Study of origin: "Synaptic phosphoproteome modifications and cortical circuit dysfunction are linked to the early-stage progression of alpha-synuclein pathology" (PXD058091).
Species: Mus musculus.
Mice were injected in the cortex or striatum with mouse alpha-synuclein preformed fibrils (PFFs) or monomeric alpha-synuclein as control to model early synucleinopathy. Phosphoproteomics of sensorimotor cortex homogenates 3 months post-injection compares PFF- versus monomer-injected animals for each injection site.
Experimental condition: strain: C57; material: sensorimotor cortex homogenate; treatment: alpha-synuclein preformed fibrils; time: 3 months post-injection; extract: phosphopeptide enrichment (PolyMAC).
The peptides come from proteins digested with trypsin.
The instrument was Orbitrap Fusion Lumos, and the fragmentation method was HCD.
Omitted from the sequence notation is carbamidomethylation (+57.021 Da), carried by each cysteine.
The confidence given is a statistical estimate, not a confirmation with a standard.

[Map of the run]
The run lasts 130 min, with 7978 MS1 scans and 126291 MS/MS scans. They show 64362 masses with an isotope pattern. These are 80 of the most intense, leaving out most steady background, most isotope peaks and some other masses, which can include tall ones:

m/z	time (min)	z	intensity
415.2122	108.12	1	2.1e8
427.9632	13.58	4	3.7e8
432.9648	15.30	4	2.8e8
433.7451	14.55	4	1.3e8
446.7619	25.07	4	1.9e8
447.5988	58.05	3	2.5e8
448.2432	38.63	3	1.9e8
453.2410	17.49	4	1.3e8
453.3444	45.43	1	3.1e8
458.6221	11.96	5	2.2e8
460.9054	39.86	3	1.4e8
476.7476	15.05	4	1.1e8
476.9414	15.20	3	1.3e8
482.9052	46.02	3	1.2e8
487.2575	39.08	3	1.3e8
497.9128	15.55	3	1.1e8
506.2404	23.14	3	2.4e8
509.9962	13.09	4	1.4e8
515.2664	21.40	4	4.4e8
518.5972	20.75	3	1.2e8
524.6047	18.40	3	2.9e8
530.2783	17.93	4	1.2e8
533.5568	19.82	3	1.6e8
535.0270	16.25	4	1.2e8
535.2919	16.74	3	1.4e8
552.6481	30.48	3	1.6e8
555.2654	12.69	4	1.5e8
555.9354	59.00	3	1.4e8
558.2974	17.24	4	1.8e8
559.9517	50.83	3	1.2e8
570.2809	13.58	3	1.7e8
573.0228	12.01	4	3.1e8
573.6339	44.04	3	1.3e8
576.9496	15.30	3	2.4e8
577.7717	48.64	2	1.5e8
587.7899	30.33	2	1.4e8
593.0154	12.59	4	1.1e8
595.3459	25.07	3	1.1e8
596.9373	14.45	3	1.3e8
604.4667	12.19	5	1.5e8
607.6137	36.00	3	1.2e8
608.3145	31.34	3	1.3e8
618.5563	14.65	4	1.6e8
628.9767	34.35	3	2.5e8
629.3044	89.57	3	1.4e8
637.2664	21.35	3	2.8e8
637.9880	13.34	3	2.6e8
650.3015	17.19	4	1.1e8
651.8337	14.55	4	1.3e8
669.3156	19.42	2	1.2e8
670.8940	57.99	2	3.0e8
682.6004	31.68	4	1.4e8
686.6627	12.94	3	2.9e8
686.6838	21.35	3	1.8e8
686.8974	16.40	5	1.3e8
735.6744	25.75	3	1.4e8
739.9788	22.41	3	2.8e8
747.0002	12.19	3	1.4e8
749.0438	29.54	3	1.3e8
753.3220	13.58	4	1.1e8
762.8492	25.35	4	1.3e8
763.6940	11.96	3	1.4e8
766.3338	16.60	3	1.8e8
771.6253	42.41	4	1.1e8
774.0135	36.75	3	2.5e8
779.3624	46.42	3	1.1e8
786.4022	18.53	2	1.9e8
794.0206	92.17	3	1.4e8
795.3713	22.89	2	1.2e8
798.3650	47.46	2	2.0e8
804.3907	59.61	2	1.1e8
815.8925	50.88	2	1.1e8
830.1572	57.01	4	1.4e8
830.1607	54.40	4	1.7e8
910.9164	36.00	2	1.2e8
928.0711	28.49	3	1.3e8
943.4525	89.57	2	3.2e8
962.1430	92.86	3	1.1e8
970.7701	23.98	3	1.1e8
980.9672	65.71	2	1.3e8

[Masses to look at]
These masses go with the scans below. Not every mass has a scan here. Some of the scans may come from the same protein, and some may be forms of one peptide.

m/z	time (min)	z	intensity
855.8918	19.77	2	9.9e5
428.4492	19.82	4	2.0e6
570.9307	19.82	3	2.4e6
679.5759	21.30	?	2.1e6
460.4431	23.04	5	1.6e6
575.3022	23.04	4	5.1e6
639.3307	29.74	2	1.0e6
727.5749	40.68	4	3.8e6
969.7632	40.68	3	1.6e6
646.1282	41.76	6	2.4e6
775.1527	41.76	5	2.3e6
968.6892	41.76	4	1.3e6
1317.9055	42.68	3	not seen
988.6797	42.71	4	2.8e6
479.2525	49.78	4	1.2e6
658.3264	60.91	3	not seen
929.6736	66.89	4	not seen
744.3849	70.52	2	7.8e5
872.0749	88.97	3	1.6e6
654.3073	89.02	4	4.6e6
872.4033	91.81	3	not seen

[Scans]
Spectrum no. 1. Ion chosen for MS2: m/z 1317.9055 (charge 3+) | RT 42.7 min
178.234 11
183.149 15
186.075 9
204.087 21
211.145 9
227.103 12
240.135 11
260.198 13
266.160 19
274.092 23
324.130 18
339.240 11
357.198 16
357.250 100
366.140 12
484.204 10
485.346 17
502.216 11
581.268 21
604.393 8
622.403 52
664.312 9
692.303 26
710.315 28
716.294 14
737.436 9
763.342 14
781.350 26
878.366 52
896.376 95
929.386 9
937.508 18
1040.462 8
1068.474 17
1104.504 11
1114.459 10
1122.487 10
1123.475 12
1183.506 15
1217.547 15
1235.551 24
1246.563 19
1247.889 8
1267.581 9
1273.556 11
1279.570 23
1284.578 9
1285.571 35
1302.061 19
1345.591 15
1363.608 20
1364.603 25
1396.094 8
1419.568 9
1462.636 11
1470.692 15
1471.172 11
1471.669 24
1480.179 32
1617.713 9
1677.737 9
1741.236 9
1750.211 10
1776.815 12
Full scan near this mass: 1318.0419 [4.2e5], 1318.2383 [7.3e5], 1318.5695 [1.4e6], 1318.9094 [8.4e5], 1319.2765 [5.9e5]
Top candidate: EKEDAHADPEIQPMKEDDGTFGEYS(ph)DAEDHKPLK [strong] or EKEDAHADPEIQPMKEDDGT(ph)FGEYSDAEDHKPLK [very weak]
Source protein: Neuronal cell adhesion molecule (Nrcam, Q810U4)
Peak annotations (top candidate):
mz,ion
183.149,internal-PL-CO
211.145,internal-PL
227.103,internal-PE
240.135,b2-H2O
260.198,y2
266.160,internal-HK
324.130,internal-DAH
339.240,y3-H2O
357.198,internal-PMK
357.250,y3
484.204,b4-H2O
485.346,y4
502.216,b4
622.403,y5
692.303,b6-H2O
710.315,b6
716.294,internal-PMKEDD
737.436,y6
763.342,b7-H2O
781.350,b7
878.366,b8-H2O
896.376,b8
937.508,y8
1068.474,b19++
1122.487,b10
1183.506,b21-H2O++
1217.547,b11-H2O
1235.551,b11
1285.571,b23++
1345.591,b12-H2O
1363.608,b12
1364.603,y11-H2O
1470.692,y13-H3PO4

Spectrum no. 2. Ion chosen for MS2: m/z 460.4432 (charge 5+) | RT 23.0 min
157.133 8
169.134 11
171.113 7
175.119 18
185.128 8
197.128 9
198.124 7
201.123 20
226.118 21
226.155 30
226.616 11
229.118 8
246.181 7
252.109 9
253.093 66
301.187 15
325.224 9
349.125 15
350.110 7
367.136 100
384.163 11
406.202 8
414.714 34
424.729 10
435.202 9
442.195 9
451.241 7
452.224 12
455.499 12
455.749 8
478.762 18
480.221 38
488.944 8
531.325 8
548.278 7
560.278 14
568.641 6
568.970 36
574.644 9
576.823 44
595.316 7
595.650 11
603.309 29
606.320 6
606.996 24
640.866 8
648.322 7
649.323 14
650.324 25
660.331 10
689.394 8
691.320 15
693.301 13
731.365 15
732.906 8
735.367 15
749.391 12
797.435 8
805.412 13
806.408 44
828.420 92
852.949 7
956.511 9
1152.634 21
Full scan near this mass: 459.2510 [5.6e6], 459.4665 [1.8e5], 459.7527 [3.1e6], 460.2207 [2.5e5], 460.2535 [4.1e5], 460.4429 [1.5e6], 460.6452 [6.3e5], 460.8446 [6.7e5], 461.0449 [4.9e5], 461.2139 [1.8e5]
Top candidate: DHNIPQESPKPVKPQGELER [very strong]
Source protein: Myosin-10 (Myh10, Q5SV64)
Peak annotations:
mz,ion
169.134,internal-PV-CO
175.119,y1
197.128,internal-PV
198.124,internal-PQ-CO
226.118,internal-PQ
226.155,internal-PK
252.109,internal-HN
253.093,b2
325.224,internal-KPV
349.125,b3-H2O
350.110,b3-NH3
367.136,b3
406.202,y7-NH3++
414.714,y7++
442.195,internal-PQES
452.224,a4
478.762,y8++
480.221,b4
488.944,y13+++
574.644,y15+++
576.823,y10++
603.309,y5
606.996,y16+++
640.866,y11++
689.394,y12++
731.365,y6
732.906,y13++
797.435,y14++
828.420,y7
852.949,y15-NH3++
956.511,y8
1152.634,y10

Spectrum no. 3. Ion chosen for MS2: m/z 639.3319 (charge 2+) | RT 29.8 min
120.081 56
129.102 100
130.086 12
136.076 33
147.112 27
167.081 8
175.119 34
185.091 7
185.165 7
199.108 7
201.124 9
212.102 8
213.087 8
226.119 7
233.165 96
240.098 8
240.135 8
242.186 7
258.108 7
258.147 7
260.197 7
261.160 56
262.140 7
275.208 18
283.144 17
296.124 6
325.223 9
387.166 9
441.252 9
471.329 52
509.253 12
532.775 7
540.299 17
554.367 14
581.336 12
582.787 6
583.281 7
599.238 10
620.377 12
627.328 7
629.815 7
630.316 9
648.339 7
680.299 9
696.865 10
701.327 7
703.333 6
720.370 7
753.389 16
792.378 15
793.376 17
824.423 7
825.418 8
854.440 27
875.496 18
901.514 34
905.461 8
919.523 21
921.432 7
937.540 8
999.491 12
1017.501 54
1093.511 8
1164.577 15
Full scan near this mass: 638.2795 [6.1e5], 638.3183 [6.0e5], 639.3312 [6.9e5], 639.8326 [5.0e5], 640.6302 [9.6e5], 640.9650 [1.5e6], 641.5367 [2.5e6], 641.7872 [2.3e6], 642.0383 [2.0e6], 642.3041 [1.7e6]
Top candidate: IFYTTT(ph)PVKK [very strong]
Source protein: Endoribonuclease LACTB2 (Lactb2, Q99KR3)
Peak annotations:
mz,ion
120.081,immonium F
129.102,y1-H2O
130.086,y1-NH3
136.076,immonium Y
147.112,y1
233.165,a2
261.160,b2
275.208,y2
325.223,internal-PVK
471.329,y4
509.253,y8++
554.367,y5-H3PO4
582.787,y9++
753.389,y6
854.440,y7
919.523,y8-H3PO4
999.491,y8-H2O
1017.501,y8
1164.577,y9

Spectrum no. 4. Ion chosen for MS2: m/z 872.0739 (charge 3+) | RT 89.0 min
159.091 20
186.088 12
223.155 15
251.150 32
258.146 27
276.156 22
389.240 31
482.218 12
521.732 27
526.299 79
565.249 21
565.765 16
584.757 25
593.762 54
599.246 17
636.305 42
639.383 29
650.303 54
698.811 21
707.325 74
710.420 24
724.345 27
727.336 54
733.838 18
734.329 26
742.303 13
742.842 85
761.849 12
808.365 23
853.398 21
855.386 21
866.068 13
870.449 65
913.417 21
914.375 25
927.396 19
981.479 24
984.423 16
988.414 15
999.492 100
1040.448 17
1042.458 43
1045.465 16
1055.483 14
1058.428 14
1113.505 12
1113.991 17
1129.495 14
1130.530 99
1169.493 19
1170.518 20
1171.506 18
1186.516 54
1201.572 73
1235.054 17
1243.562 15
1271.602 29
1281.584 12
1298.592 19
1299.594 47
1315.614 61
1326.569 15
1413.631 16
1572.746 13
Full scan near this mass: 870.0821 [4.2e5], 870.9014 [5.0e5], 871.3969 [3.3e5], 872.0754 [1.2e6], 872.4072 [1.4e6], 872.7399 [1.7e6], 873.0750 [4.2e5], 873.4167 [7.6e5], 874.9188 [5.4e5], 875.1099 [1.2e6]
Top candidate: KPDRDDWESGLNAMECALHLEK [very strong]
Source protein: Ferritin heavy chain (Fth1, P09528)
Peak annotations:
mz,ion
159.091,immonium W
186.088,internal-NA
223.155,internal-LH-CO
251.150,internal-LH
258.146,y2-H2O
276.156,y2
389.240,y3
482.218,internal-CALH
521.732,b8++
526.299,y4
565.249,b9++
565.765,y9++
584.757,b10-H2O++
593.762,b10++
599.246,internal-PDRDD
639.383,y5
650.303,b11++
698.811,b12-NH3++
707.325,b12++
710.420,y6
727.336,b6
733.838,b13-H2O++
734.329,b13-NH3++
742.842,b13++
808.365,b14++
866.068,precursor-H2O+++
870.449,y7
913.417,b7
981.479,y8-H2O
988.414,b17++
999.492,y8
1042.458,b8
1129.495,b9
1130.530,y9
1169.493,b10-NH3
1186.516,b10
1201.572,y10
1235.054,y21-NH3++
1243.562,y21++
1271.602,a11
1281.584,b11-H2O
1298.592,y11-NH3
1299.594,b11
1315.614,y11
1413.631,b12
1572.746,y14

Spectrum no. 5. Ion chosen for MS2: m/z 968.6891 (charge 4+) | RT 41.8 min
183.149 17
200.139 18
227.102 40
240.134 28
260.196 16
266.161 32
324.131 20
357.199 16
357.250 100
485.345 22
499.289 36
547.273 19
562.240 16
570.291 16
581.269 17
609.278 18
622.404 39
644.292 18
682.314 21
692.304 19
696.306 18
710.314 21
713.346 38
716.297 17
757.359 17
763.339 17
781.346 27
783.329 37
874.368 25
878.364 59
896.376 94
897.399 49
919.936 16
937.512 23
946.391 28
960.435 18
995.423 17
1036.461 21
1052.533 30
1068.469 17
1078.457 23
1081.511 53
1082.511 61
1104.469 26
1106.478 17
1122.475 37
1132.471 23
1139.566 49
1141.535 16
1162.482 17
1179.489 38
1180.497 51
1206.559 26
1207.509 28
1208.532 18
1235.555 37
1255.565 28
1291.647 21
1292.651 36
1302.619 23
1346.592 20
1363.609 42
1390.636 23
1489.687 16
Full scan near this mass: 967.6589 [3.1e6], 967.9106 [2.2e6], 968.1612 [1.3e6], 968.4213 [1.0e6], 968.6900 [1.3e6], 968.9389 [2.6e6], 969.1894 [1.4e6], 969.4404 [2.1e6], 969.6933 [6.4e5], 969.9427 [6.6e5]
Against scan 1, this peptide measures about 79.97 Da lighter. Shared peaks include that scan's b11, b12, b19++, y2, y3, y4, y5 and y8.
Top candidate: EKEDAHADPEIQPMKEDDGTFGEYSDAEDHKPLK [very strong]
Source protein: Neuronal cell adhesion molecule (Nrcam, Q810U4)
Peak annotations:
mz,ion
227.102,internal-PE
240.134,b2-H2O
260.196,y2
266.161,internal-HK
324.131,internal-DAH
357.250,y3
485.345,y4
570.291,y10++
609.278,b11-H2O++
622.404,y5
682.314,b12++
692.304,b6-H2O
710.314,b6
716.297,internal-PMKEDD
763.339,b7-H2O
781.346,b7
878.364,b8-H2O
896.376,b8
937.512,y8
960.435,y25+++
1052.533,y9
1068.469,b19++
1104.469,b10-H2O
1122.475,b10
1139.566,y10
1206.559,y21++
1235.555,b11
1302.619,y11
1346.592,b12-NH3
1363.609,b12

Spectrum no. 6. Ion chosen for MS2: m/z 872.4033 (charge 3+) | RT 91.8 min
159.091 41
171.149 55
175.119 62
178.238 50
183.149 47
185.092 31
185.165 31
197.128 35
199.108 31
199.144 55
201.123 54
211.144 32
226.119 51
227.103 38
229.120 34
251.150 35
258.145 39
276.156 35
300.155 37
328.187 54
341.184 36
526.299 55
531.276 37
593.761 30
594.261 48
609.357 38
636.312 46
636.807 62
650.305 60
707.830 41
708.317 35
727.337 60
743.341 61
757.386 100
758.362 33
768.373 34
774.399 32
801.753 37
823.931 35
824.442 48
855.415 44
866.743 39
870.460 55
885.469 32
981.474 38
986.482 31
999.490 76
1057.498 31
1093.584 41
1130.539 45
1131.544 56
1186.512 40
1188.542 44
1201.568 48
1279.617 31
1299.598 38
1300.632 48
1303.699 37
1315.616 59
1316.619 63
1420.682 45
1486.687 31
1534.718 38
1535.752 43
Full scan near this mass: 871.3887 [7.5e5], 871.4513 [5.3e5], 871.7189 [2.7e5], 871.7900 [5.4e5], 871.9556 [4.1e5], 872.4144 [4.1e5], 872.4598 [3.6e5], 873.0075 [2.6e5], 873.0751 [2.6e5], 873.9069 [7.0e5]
Compared with scan 4, this peptide measures about 0.99 Da heavier. Recurring here: scan 4's b11, b11++, y2, y4, y7, y8, y9 and y10. Shifted by that mass, divided by the ion's charge: that scan's b13++ to 743.341, y11 to 1316.619.
Top candidate: KPDRDDWESGLN(deam)AMECALHLEK [moderate] or KPDRDDWESGLNAMECALHLEK isolated at M+1 [very weak]
Source protein: Ferritin heavy chain (Fth1, P09528)
Peak annotations (top candidate):
mz,ion
159.091,immonium W
258.145,y2-H2O
276.156,y2
300.155,internal-LN(deam)A
341.184,b3
526.299,y4
593.761,b10++
650.305,b11++
727.337,b6
743.341,b13++
870.460,y7
981.474,y8-H2O
999.490,y8
1130.539,y9
1131.544,y9 isotope
1186.512,b10
1201.568,y10
1299.598,b11
1316.619,y11
1486.687,y13

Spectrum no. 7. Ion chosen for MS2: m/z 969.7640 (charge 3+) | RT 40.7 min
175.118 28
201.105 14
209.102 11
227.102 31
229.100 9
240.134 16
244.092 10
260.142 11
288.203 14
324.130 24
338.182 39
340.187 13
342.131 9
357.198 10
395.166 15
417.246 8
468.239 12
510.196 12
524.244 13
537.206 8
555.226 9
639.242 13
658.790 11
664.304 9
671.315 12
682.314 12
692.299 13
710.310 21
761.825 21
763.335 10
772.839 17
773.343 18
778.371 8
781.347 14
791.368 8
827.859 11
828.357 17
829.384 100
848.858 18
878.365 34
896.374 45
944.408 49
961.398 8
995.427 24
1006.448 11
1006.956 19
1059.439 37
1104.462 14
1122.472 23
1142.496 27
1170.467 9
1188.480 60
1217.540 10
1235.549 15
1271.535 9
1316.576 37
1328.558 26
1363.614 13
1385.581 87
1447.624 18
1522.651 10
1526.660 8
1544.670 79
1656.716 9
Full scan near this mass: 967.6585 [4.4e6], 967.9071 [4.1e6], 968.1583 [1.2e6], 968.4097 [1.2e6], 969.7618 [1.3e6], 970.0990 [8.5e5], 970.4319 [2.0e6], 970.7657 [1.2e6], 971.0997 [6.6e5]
Top candidate: EKEDAHADPEIQPMKEDDGTFGEYR [very strong]
Source protein: a variant or close relative of Neuronal cell adhesion molecule (Nrcam, Q810U4)
Peak annotations:
mz,ion
175.118,y1
201.105,internal-PM-CO
209.102,internal-AH
227.102,internal-PE
229.100,internal-PM
240.134,b2-H2O
260.142,internal-MK
324.130,internal-DAH
338.182,y2
340.187,internal-PEI
342.131,internal-DPE
357.198,internal-PMK
395.166,internal-DAHA
524.244,y4
658.790,y11++
671.315,y5
682.314,b12++
692.299,b6-H2O
710.310,b6
763.335,b7-H2O
772.839,y13++
773.343,y13++ isotope
781.347,b7
827.859,y14-H2O++
828.357,y14-NH3++
829.384,y7
878.365,b8-H2O
896.374,b8
944.408,y8
1006.448,y17++
1006.956,y17++ isotope
1059.439,y9
1104.462,b10-H2O
1122.472,b10
1170.467,y10-H2O
1188.480,y10
1217.540,b11-H2O
1235.549,b11
1316.576,y11
1363.614,b12
1447.624,y12
1526.660,y13-H2O
1544.670,y13

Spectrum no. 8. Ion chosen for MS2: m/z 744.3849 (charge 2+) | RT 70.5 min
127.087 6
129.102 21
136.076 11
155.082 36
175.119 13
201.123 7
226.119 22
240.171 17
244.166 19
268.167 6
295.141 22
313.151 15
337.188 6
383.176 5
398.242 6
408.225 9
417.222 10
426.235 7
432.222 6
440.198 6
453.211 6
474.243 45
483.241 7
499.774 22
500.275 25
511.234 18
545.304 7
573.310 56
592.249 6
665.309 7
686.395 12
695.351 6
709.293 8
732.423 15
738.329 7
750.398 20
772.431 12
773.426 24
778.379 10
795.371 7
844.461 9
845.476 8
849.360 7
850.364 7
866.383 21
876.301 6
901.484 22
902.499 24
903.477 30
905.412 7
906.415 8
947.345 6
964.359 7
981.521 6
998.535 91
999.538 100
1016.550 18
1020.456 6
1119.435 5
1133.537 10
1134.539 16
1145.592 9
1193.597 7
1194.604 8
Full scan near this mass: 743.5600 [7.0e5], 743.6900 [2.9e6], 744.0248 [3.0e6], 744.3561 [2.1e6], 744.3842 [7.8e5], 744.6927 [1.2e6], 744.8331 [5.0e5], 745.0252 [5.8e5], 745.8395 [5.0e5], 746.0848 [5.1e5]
Top candidate: VDQEIMNIIQER [very strong]
Source protein: NADH dehydrogenase [ubiquinone] 1 beta subcomplex subunit 10 (Ndufb10, Q9DCS9)
Peak annotations:
mz,ion
175.119,y1
432.222,y3
499.774,y8-H2O++
500.275,y8-NH3++
545.304,y4
573.310,y9++
772.431,y6
903.477,y7
998.535,y8-H2O
999.538,y8-NH3
1016.550,y8
1145.592,y9

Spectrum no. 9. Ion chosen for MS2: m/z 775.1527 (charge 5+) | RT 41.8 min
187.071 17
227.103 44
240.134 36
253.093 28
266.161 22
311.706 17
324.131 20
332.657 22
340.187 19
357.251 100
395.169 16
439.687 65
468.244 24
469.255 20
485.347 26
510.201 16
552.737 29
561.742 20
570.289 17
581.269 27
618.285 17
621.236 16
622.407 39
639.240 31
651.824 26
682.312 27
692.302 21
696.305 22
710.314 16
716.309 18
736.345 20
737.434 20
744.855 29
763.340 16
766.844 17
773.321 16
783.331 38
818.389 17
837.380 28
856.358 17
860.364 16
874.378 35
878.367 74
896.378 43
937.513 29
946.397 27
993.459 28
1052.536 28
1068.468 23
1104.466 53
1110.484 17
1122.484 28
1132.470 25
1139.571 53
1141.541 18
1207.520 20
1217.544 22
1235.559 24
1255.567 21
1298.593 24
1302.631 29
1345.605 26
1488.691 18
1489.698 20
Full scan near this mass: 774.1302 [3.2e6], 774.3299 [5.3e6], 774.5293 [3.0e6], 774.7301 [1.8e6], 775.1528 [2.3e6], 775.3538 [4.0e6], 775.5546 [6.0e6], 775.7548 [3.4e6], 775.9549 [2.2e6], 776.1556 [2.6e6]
The same neutral mass as scan 5, in a different charge state and at about the same time. Shared peaks include scan 5's y3, y4, y5, y8, y9, y10, y10++ and y11.
Top candidate: EKEDAHADPEIQPMKEDDGTFGEYSDAEDHKPLK [strong]
Source protein: Neuronal cell adhesion molecule (Nrcam, Q810U4)
Peak annotations:
mz,ion
187.071,internal-DA
227.103,internal-PE
240.134,b2-H2O
253.093,internal-DH
266.161,internal-HK
311.706,y5++
324.131,internal-DAH
340.187,internal-PEI
357.251,y3
395.169,internal-DAHA
439.687,b8-H2O++
468.244,internal-PEIQ
469.255,y8++
485.347,y4
552.737,b10-H2O++
561.742,b10++
570.289,y10++
618.285,b11++
622.407,y5
651.824,y11++
682.312,b12++
692.302,b6-H2O
710.314,b6
736.345,y13-NH3++
737.434,y6
744.855,y13++
763.340,b7-H2O
818.389,y14++
878.367,b8-H2O
896.378,b8
937.513,y8
1052.536,y9
1068.468,b19++
1104.466,b10-H2O
1110.484,b20-NH3++
1122.484,b10
1139.571,y10
1217.544,b11-H2O
1235.559,b11
1302.631,y11
1345.605,b12-H2O
1488.691,y13
1489.698,y13 isotope

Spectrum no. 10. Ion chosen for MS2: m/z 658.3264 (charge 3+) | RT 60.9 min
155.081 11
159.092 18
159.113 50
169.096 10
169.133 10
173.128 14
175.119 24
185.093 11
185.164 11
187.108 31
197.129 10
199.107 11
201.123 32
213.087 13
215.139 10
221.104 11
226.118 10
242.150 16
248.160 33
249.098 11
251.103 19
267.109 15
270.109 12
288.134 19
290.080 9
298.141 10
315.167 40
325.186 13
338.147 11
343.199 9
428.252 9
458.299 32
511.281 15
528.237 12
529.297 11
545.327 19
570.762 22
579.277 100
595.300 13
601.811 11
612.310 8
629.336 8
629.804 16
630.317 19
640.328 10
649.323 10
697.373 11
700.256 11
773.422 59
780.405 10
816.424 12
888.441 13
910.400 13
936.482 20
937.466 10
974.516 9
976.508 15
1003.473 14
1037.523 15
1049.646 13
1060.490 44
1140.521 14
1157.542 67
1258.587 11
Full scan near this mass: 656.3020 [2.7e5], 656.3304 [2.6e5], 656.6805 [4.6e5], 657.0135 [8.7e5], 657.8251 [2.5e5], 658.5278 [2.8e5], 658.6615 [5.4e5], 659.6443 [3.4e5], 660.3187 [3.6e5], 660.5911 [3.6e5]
Top candidate: SVQLTWTPGDDNNSPITK [very strong]
Source protein: Neuronal cell adhesion molecule (Nrcam, Q810U4)
Peak annotations:
mz,ion
155.081,internal-PG
159.092,immonium W
159.113,a2
169.096,b2-H2O
185.093,internal-SP
187.108,b2
197.129,internal-LT-H2O
199.107,internal-TP
215.139,internal-LT
242.150,internal-QL
248.160,y2
270.109,internal-PGD
288.134,internal-TW
298.141,b3-NH3
315.167,b3
325.186,internal-QLT-H2O
343.199,internal-QLT
428.252,b4
458.299,y4
511.281,b5-H2O
529.297,b5
545.327,y5
570.762,y11-NH3++
579.277,y11++
629.804,y12++
697.373,b6-H2O
773.422,y7
816.424,b7
888.441,y8
1003.473,y9
1060.490,y10
1140.521,y11-NH3
1157.542,y11
1258.587,y12

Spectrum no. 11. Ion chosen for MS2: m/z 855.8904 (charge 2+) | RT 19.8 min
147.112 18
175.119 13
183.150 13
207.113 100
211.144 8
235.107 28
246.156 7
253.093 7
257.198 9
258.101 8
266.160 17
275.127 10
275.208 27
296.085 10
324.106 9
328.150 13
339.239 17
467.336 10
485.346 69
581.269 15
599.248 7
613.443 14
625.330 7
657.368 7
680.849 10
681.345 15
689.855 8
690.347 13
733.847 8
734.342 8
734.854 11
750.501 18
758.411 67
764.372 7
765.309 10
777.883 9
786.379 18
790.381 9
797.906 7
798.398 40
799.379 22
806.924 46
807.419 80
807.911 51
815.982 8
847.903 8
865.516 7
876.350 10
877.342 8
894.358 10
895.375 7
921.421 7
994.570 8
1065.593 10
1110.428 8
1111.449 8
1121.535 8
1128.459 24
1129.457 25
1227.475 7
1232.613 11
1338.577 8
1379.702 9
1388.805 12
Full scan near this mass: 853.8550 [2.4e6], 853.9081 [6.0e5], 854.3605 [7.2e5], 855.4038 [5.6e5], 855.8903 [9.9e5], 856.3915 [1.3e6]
Top candidate: SFES(ph)DAEDHKPLKK [very strong]
Source protein: a variant or close relative of Neuronal cell adhesion molecule (Nrcam, Q810U4)
Peak annotations:
mz,ion
147.112,y1
207.113,a2
235.107,b2
257.198,y2-H2O
275.208,y2
339.239,internal-KPL
467.336,y4-H2O
485.346,y4
613.443,y5
625.330,y11-H3PO4++
689.855,y12-H3PO4++
733.847,b13-H3PO4++
734.342,b13-H3PO4++ isotope
750.501,y6
865.516,y7
994.570,y8
1065.593,y9
1128.459,b10-H3PO4
1129.457,b10-H3PO4 isotope
1338.577,b12-H3PO4

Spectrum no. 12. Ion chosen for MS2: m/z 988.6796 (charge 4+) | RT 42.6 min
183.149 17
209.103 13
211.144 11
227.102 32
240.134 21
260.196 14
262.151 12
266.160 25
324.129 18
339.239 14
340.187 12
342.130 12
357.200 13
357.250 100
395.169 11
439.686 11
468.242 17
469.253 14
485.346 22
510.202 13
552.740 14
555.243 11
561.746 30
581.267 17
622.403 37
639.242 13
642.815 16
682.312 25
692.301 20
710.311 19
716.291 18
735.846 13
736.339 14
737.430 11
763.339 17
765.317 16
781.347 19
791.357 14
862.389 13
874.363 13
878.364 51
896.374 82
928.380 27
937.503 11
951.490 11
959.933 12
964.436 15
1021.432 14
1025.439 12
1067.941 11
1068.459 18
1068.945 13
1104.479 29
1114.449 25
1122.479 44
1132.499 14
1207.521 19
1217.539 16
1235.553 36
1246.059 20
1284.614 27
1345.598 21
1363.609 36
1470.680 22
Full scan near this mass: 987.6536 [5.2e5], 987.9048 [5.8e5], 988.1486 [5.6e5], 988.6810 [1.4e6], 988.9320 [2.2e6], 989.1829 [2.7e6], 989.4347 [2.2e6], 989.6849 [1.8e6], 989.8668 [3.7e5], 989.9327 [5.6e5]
The same neutral mass as scan 1, at another charge and at about the same time. The peaks in common include that scan's b12, b19++, y2, y3, y4, y5, y6 and y8.
Top candidate: EKEDAHADPEIQPMKEDDGTFGEYS(ph)DAEDHKPLK [strong]
Source protein: Neuronal cell adhesion molecule (Nrcam, Q810U4)
Peak annotations:
mz,ion
183.149,internal-PL-CO
209.103,internal-AH
211.144,internal-PL
227.102,internal-PE
240.134,b2-H2O
260.196,y2
266.160,internal-HK
324.129,internal-DAH
339.239,y3-H2O
340.187,internal-PEI
342.130,internal-DPE
357.250,y3
395.169,internal-DAHA
439.686,b8-H2O++
468.242,internal-PEIQ
469.253,y8++
485.346,y4
555.243,b5-H2O
622.403,y5
642.815,y11-H3PO4++
682.312,b12++
692.301,b6-H2O
710.311,b6
716.291,internal-PMKEDD
735.846,y13-H3PO4++
737.430,y6
763.339,b7-H2O
781.347,b7
878.364,b8-H2O
896.374,b8
937.503,y8
1068.459,b19++
1122.479,b10
1217.539,b11-H2O
1235.553,b11
1246.059,y22-H3PO4++
1284.614,y11-H3PO4
1345.598,b12-H2O
1363.609,b12
1470.680,y13-H3PO4

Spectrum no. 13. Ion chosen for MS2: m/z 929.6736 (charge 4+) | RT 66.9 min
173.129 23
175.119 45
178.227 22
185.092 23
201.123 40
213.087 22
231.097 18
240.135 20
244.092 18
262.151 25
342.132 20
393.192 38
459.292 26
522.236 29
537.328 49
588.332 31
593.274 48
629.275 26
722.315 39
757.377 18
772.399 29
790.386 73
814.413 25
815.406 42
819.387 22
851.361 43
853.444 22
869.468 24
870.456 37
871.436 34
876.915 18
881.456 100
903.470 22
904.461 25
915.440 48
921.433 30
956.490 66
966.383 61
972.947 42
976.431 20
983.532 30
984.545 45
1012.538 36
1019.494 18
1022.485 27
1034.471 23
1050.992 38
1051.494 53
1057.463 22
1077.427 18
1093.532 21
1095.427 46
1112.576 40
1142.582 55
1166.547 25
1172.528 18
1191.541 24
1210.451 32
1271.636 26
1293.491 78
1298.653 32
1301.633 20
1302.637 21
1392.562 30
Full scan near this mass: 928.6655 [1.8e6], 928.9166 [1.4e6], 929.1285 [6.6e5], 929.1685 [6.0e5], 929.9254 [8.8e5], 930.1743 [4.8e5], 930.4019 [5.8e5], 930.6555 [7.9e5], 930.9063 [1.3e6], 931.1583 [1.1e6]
Top candidate: SSSSASSFTSVVEETEGVDGDDTGLESVSSSGTPHKR [strong]
Source protein: Rap1 GTPase-activating protein 1 (Rap1gap, A2ALS5)
Peak annotations:
mz,ion
175.119,y1
244.092,b3-H2O
537.328,y4
869.468,y8
915.440,y18++
956.490,y9
972.947,y19++
1022.485,y20++
1050.992,y21++
1051.494,y21++ isotope
1142.582,y11
1271.636,y12

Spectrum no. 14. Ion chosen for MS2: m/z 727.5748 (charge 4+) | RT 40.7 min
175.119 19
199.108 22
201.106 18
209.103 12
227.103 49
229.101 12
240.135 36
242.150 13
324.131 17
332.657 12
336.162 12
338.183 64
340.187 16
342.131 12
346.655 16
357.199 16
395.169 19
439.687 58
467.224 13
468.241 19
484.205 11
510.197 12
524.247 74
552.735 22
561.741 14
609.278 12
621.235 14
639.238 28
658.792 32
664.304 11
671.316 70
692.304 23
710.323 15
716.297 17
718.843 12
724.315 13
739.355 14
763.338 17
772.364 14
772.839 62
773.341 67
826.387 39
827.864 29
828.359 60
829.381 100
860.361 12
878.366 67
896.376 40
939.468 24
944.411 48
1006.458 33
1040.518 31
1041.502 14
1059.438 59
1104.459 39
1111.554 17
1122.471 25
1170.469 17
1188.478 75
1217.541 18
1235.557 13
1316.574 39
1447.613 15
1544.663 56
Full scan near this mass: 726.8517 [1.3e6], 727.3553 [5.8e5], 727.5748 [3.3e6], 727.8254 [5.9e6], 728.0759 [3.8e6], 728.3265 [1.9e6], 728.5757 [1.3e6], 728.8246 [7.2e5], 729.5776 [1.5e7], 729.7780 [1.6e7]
The same neutral mass as scan 7, in a different charge state and at about the same time. The peaks in common include scan 7's y9, y10, y11, y11++, y12, y13, y13++ and y17++.
Top candidate: EKEDAHADPEIQPMKEDDGTFGEYR [very strong]
Source protein: a variant or close relative of Neuronal cell adhesion molecule (Nrcam, Q810U4)
Peak annotations:
mz,ion
175.119,y1
199.108,internal-PE-CO
201.106,internal-PM-CO
209.103,internal-AH
227.103,internal-PE
229.101,internal-PM
240.135,b2-H2O
242.150,internal-IQ
324.131,internal-DAH
336.162,y5++
338.183,y2
340.187,internal-PEI
342.131,internal-DPE
346.655,b6-H2O++
357.199,internal-PMK
395.169,internal-DAHA
439.687,b8-H2O++
467.224,y3
484.205,b4-H2O
524.247,y4
552.735,b10-H2O++
561.741,b10++
609.278,b11-H2O++
658.792,y11++
671.316,y5
692.304,b6-H2O
716.297,internal-PMKEDD
724.315,y12++
763.338,b7-H2O
772.364,y6
772.839,y13++
773.341,y13++ isotope
827.864,y14-H2O++
828.359,y14-NH3++
829.381,y7
878.366,b8-H2O
896.376,b8
944.411,y8
1006.458,y17++
1059.438,y9
1104.459,b10-H2O
1122.471,b10
1170.469,y10-H2O
1188.478,y10
1217.541,b11-H2O
1235.557,b11
1316.574,y11
1447.613,y12
1544.663,y13
Looks chimeric with: AGAGSATLSMAYAGAR/2 at m/z 727.86, with y7 739.355, y8 826.387, y9 939.468, y10 1040.518, y11 1111.554

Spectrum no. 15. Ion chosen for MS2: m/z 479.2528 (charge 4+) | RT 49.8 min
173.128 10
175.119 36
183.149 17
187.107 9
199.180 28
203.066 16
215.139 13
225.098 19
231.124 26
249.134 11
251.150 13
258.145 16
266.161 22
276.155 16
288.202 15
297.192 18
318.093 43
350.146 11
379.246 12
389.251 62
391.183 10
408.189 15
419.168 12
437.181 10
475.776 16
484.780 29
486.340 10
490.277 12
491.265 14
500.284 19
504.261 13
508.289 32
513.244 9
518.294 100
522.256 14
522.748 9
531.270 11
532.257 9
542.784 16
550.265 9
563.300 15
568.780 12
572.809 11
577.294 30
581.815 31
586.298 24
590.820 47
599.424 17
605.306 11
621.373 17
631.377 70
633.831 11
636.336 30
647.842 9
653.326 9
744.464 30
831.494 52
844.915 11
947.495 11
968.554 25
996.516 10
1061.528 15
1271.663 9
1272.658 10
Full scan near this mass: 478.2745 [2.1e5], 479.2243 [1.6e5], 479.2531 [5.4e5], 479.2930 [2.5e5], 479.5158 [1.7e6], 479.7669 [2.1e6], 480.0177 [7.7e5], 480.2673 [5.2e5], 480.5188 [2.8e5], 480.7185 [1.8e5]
Top candidate: ILSDDVPIKEYHIDEK [strong]
Source protein: UV excision repair protein RAD23 homolog A (Rad23a, P54726)
Peak annotations:
mz,ion
199.180,a2
258.145,y2-H2O
276.155,y2
391.183,y3
522.256,y8-H2O++
531.270,y8++
636.336,y10++
1061.528,y8
1271.663,y10
1272.658,y10 isotope
Looks chimeric with: KHLEINPDHSIIETLR/4 at m/z 479.52, with y1 175.119, b2 266.161, y2 288.202, b3 379.246, y3 389.251, b4 508.289, y4 518.294, b5 621.373, y5 631.377, y6 744.464, y7 831.494, b8 947.495, y8 968.554

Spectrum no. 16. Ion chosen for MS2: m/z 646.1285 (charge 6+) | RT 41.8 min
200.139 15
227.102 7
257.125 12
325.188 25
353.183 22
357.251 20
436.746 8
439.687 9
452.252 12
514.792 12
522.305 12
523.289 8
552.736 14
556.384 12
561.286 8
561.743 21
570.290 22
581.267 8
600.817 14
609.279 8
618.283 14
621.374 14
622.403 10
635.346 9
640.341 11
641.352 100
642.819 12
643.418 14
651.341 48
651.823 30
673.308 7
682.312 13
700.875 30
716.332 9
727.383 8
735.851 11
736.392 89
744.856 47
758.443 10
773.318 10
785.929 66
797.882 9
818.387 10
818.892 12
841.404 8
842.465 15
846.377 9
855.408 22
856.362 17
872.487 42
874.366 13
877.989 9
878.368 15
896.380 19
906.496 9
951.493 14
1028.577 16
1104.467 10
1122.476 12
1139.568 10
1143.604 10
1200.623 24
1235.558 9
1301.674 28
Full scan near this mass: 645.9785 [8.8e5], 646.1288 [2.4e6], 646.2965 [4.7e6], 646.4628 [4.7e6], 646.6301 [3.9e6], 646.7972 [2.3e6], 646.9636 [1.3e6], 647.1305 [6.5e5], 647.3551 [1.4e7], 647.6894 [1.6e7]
The same neutral mass as scan 5, in a different charge state and at about the same time. The peaks in common include that scan's b8, b10, b11, b12++, y3, y5, y10 and y10++.
Top candidate: EKEDAHADPEIQPMKEDDGTFGEYSDAEDHKPLK [strong]
Source protein: Neuronal cell adhesion molecule (Nrcam, Q810U4)
Peak annotations:
mz,ion
357.251,y3
439.687,b8-H2O++
552.736,b10-H2O++
561.286,y10-H2O++
561.743,b10++
570.290,y10++
609.279,b11-H2O++
618.283,b11++
622.403,y5
642.819,y11-H2O++
651.823,y11++
673.308,b12-H2O++
682.312,b12++
735.851,y13-H2O++
744.856,y13++
818.387,y14++
818.892,y14++ isotope
878.368,b8-H2O
896.380,b8
1104.467,b10-H2O
1122.476,b10
1139.568,y10
1235.558,b11

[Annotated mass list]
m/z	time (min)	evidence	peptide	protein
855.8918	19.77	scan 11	SFES(ph)DAEDHKPLKK	a variant or close relative of Nrcam
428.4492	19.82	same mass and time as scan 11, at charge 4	SFES(ph)DAEDHKPLKK	a variant or close relative of Nrcam
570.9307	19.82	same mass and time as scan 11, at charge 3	SFES(ph)DAEDHKPLKK	a variant or close relative of Nrcam
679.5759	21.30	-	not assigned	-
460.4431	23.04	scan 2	DHNIPQESPKPVKPQGELER	Myh10
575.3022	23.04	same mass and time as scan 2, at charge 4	DHNIPQESPKPVKPQGELER	Myh10
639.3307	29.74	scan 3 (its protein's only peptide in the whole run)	IFYTTT(ph)PVKK	Lactb2 (rests on one peptide)
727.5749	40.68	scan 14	EKEDAHADPEIQPMKEDDGTFGEYR	a variant or close relative of Nrcam
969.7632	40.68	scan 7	EKEDAHADPEIQPMKEDDGTFGEYR	a variant or close relative of Nrcam
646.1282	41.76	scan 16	EKEDAHADPEIQPMKEDDGTFGEYSDAEDHKPLK	Nrcam
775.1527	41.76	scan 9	EKEDAHADPEIQPMKEDDGTFGEYSDAEDHKPLK	Nrcam
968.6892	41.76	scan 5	EKEDAHADPEIQPMKEDDGTFGEYSDAEDHKPLK	Nrcam
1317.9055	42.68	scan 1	EKEDAHADPEIQPMKEDDGTFGEYS(ph)DAEDHKPLK (site uncertain)	Nrcam
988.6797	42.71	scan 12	EKEDAHADPEIQPMKEDDGTFGEYS(ph)DAEDHKPLK	Nrcam
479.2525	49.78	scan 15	ILSDDVPIKEYHIDEK	Rad23a
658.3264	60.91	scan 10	SVQLTWTPGDDNNSPITK	Nrcam
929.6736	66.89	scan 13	SSSSASSFTSVVEETEGVDGDDTGLESVSSSGTPHKR	Rap1gap
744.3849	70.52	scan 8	VDQEIMNIIQER	Ndufb10
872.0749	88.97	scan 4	KPDRDDWESGLNAMECALHLEK	Fth1
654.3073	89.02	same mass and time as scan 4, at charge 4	KPDRDDWESGLNAMECALHLEK	Fth1
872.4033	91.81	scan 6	KPDRDDWESGLN(deam)AMECALHLEK (uncertain)	Fth1

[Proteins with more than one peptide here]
- Scans 1, 5, 7, 9, 10, 11, 12, 14 and 16: 4 peptides of Neuronal cell adhesion molecule (Nrcam, Q810U4) or of its close relatives.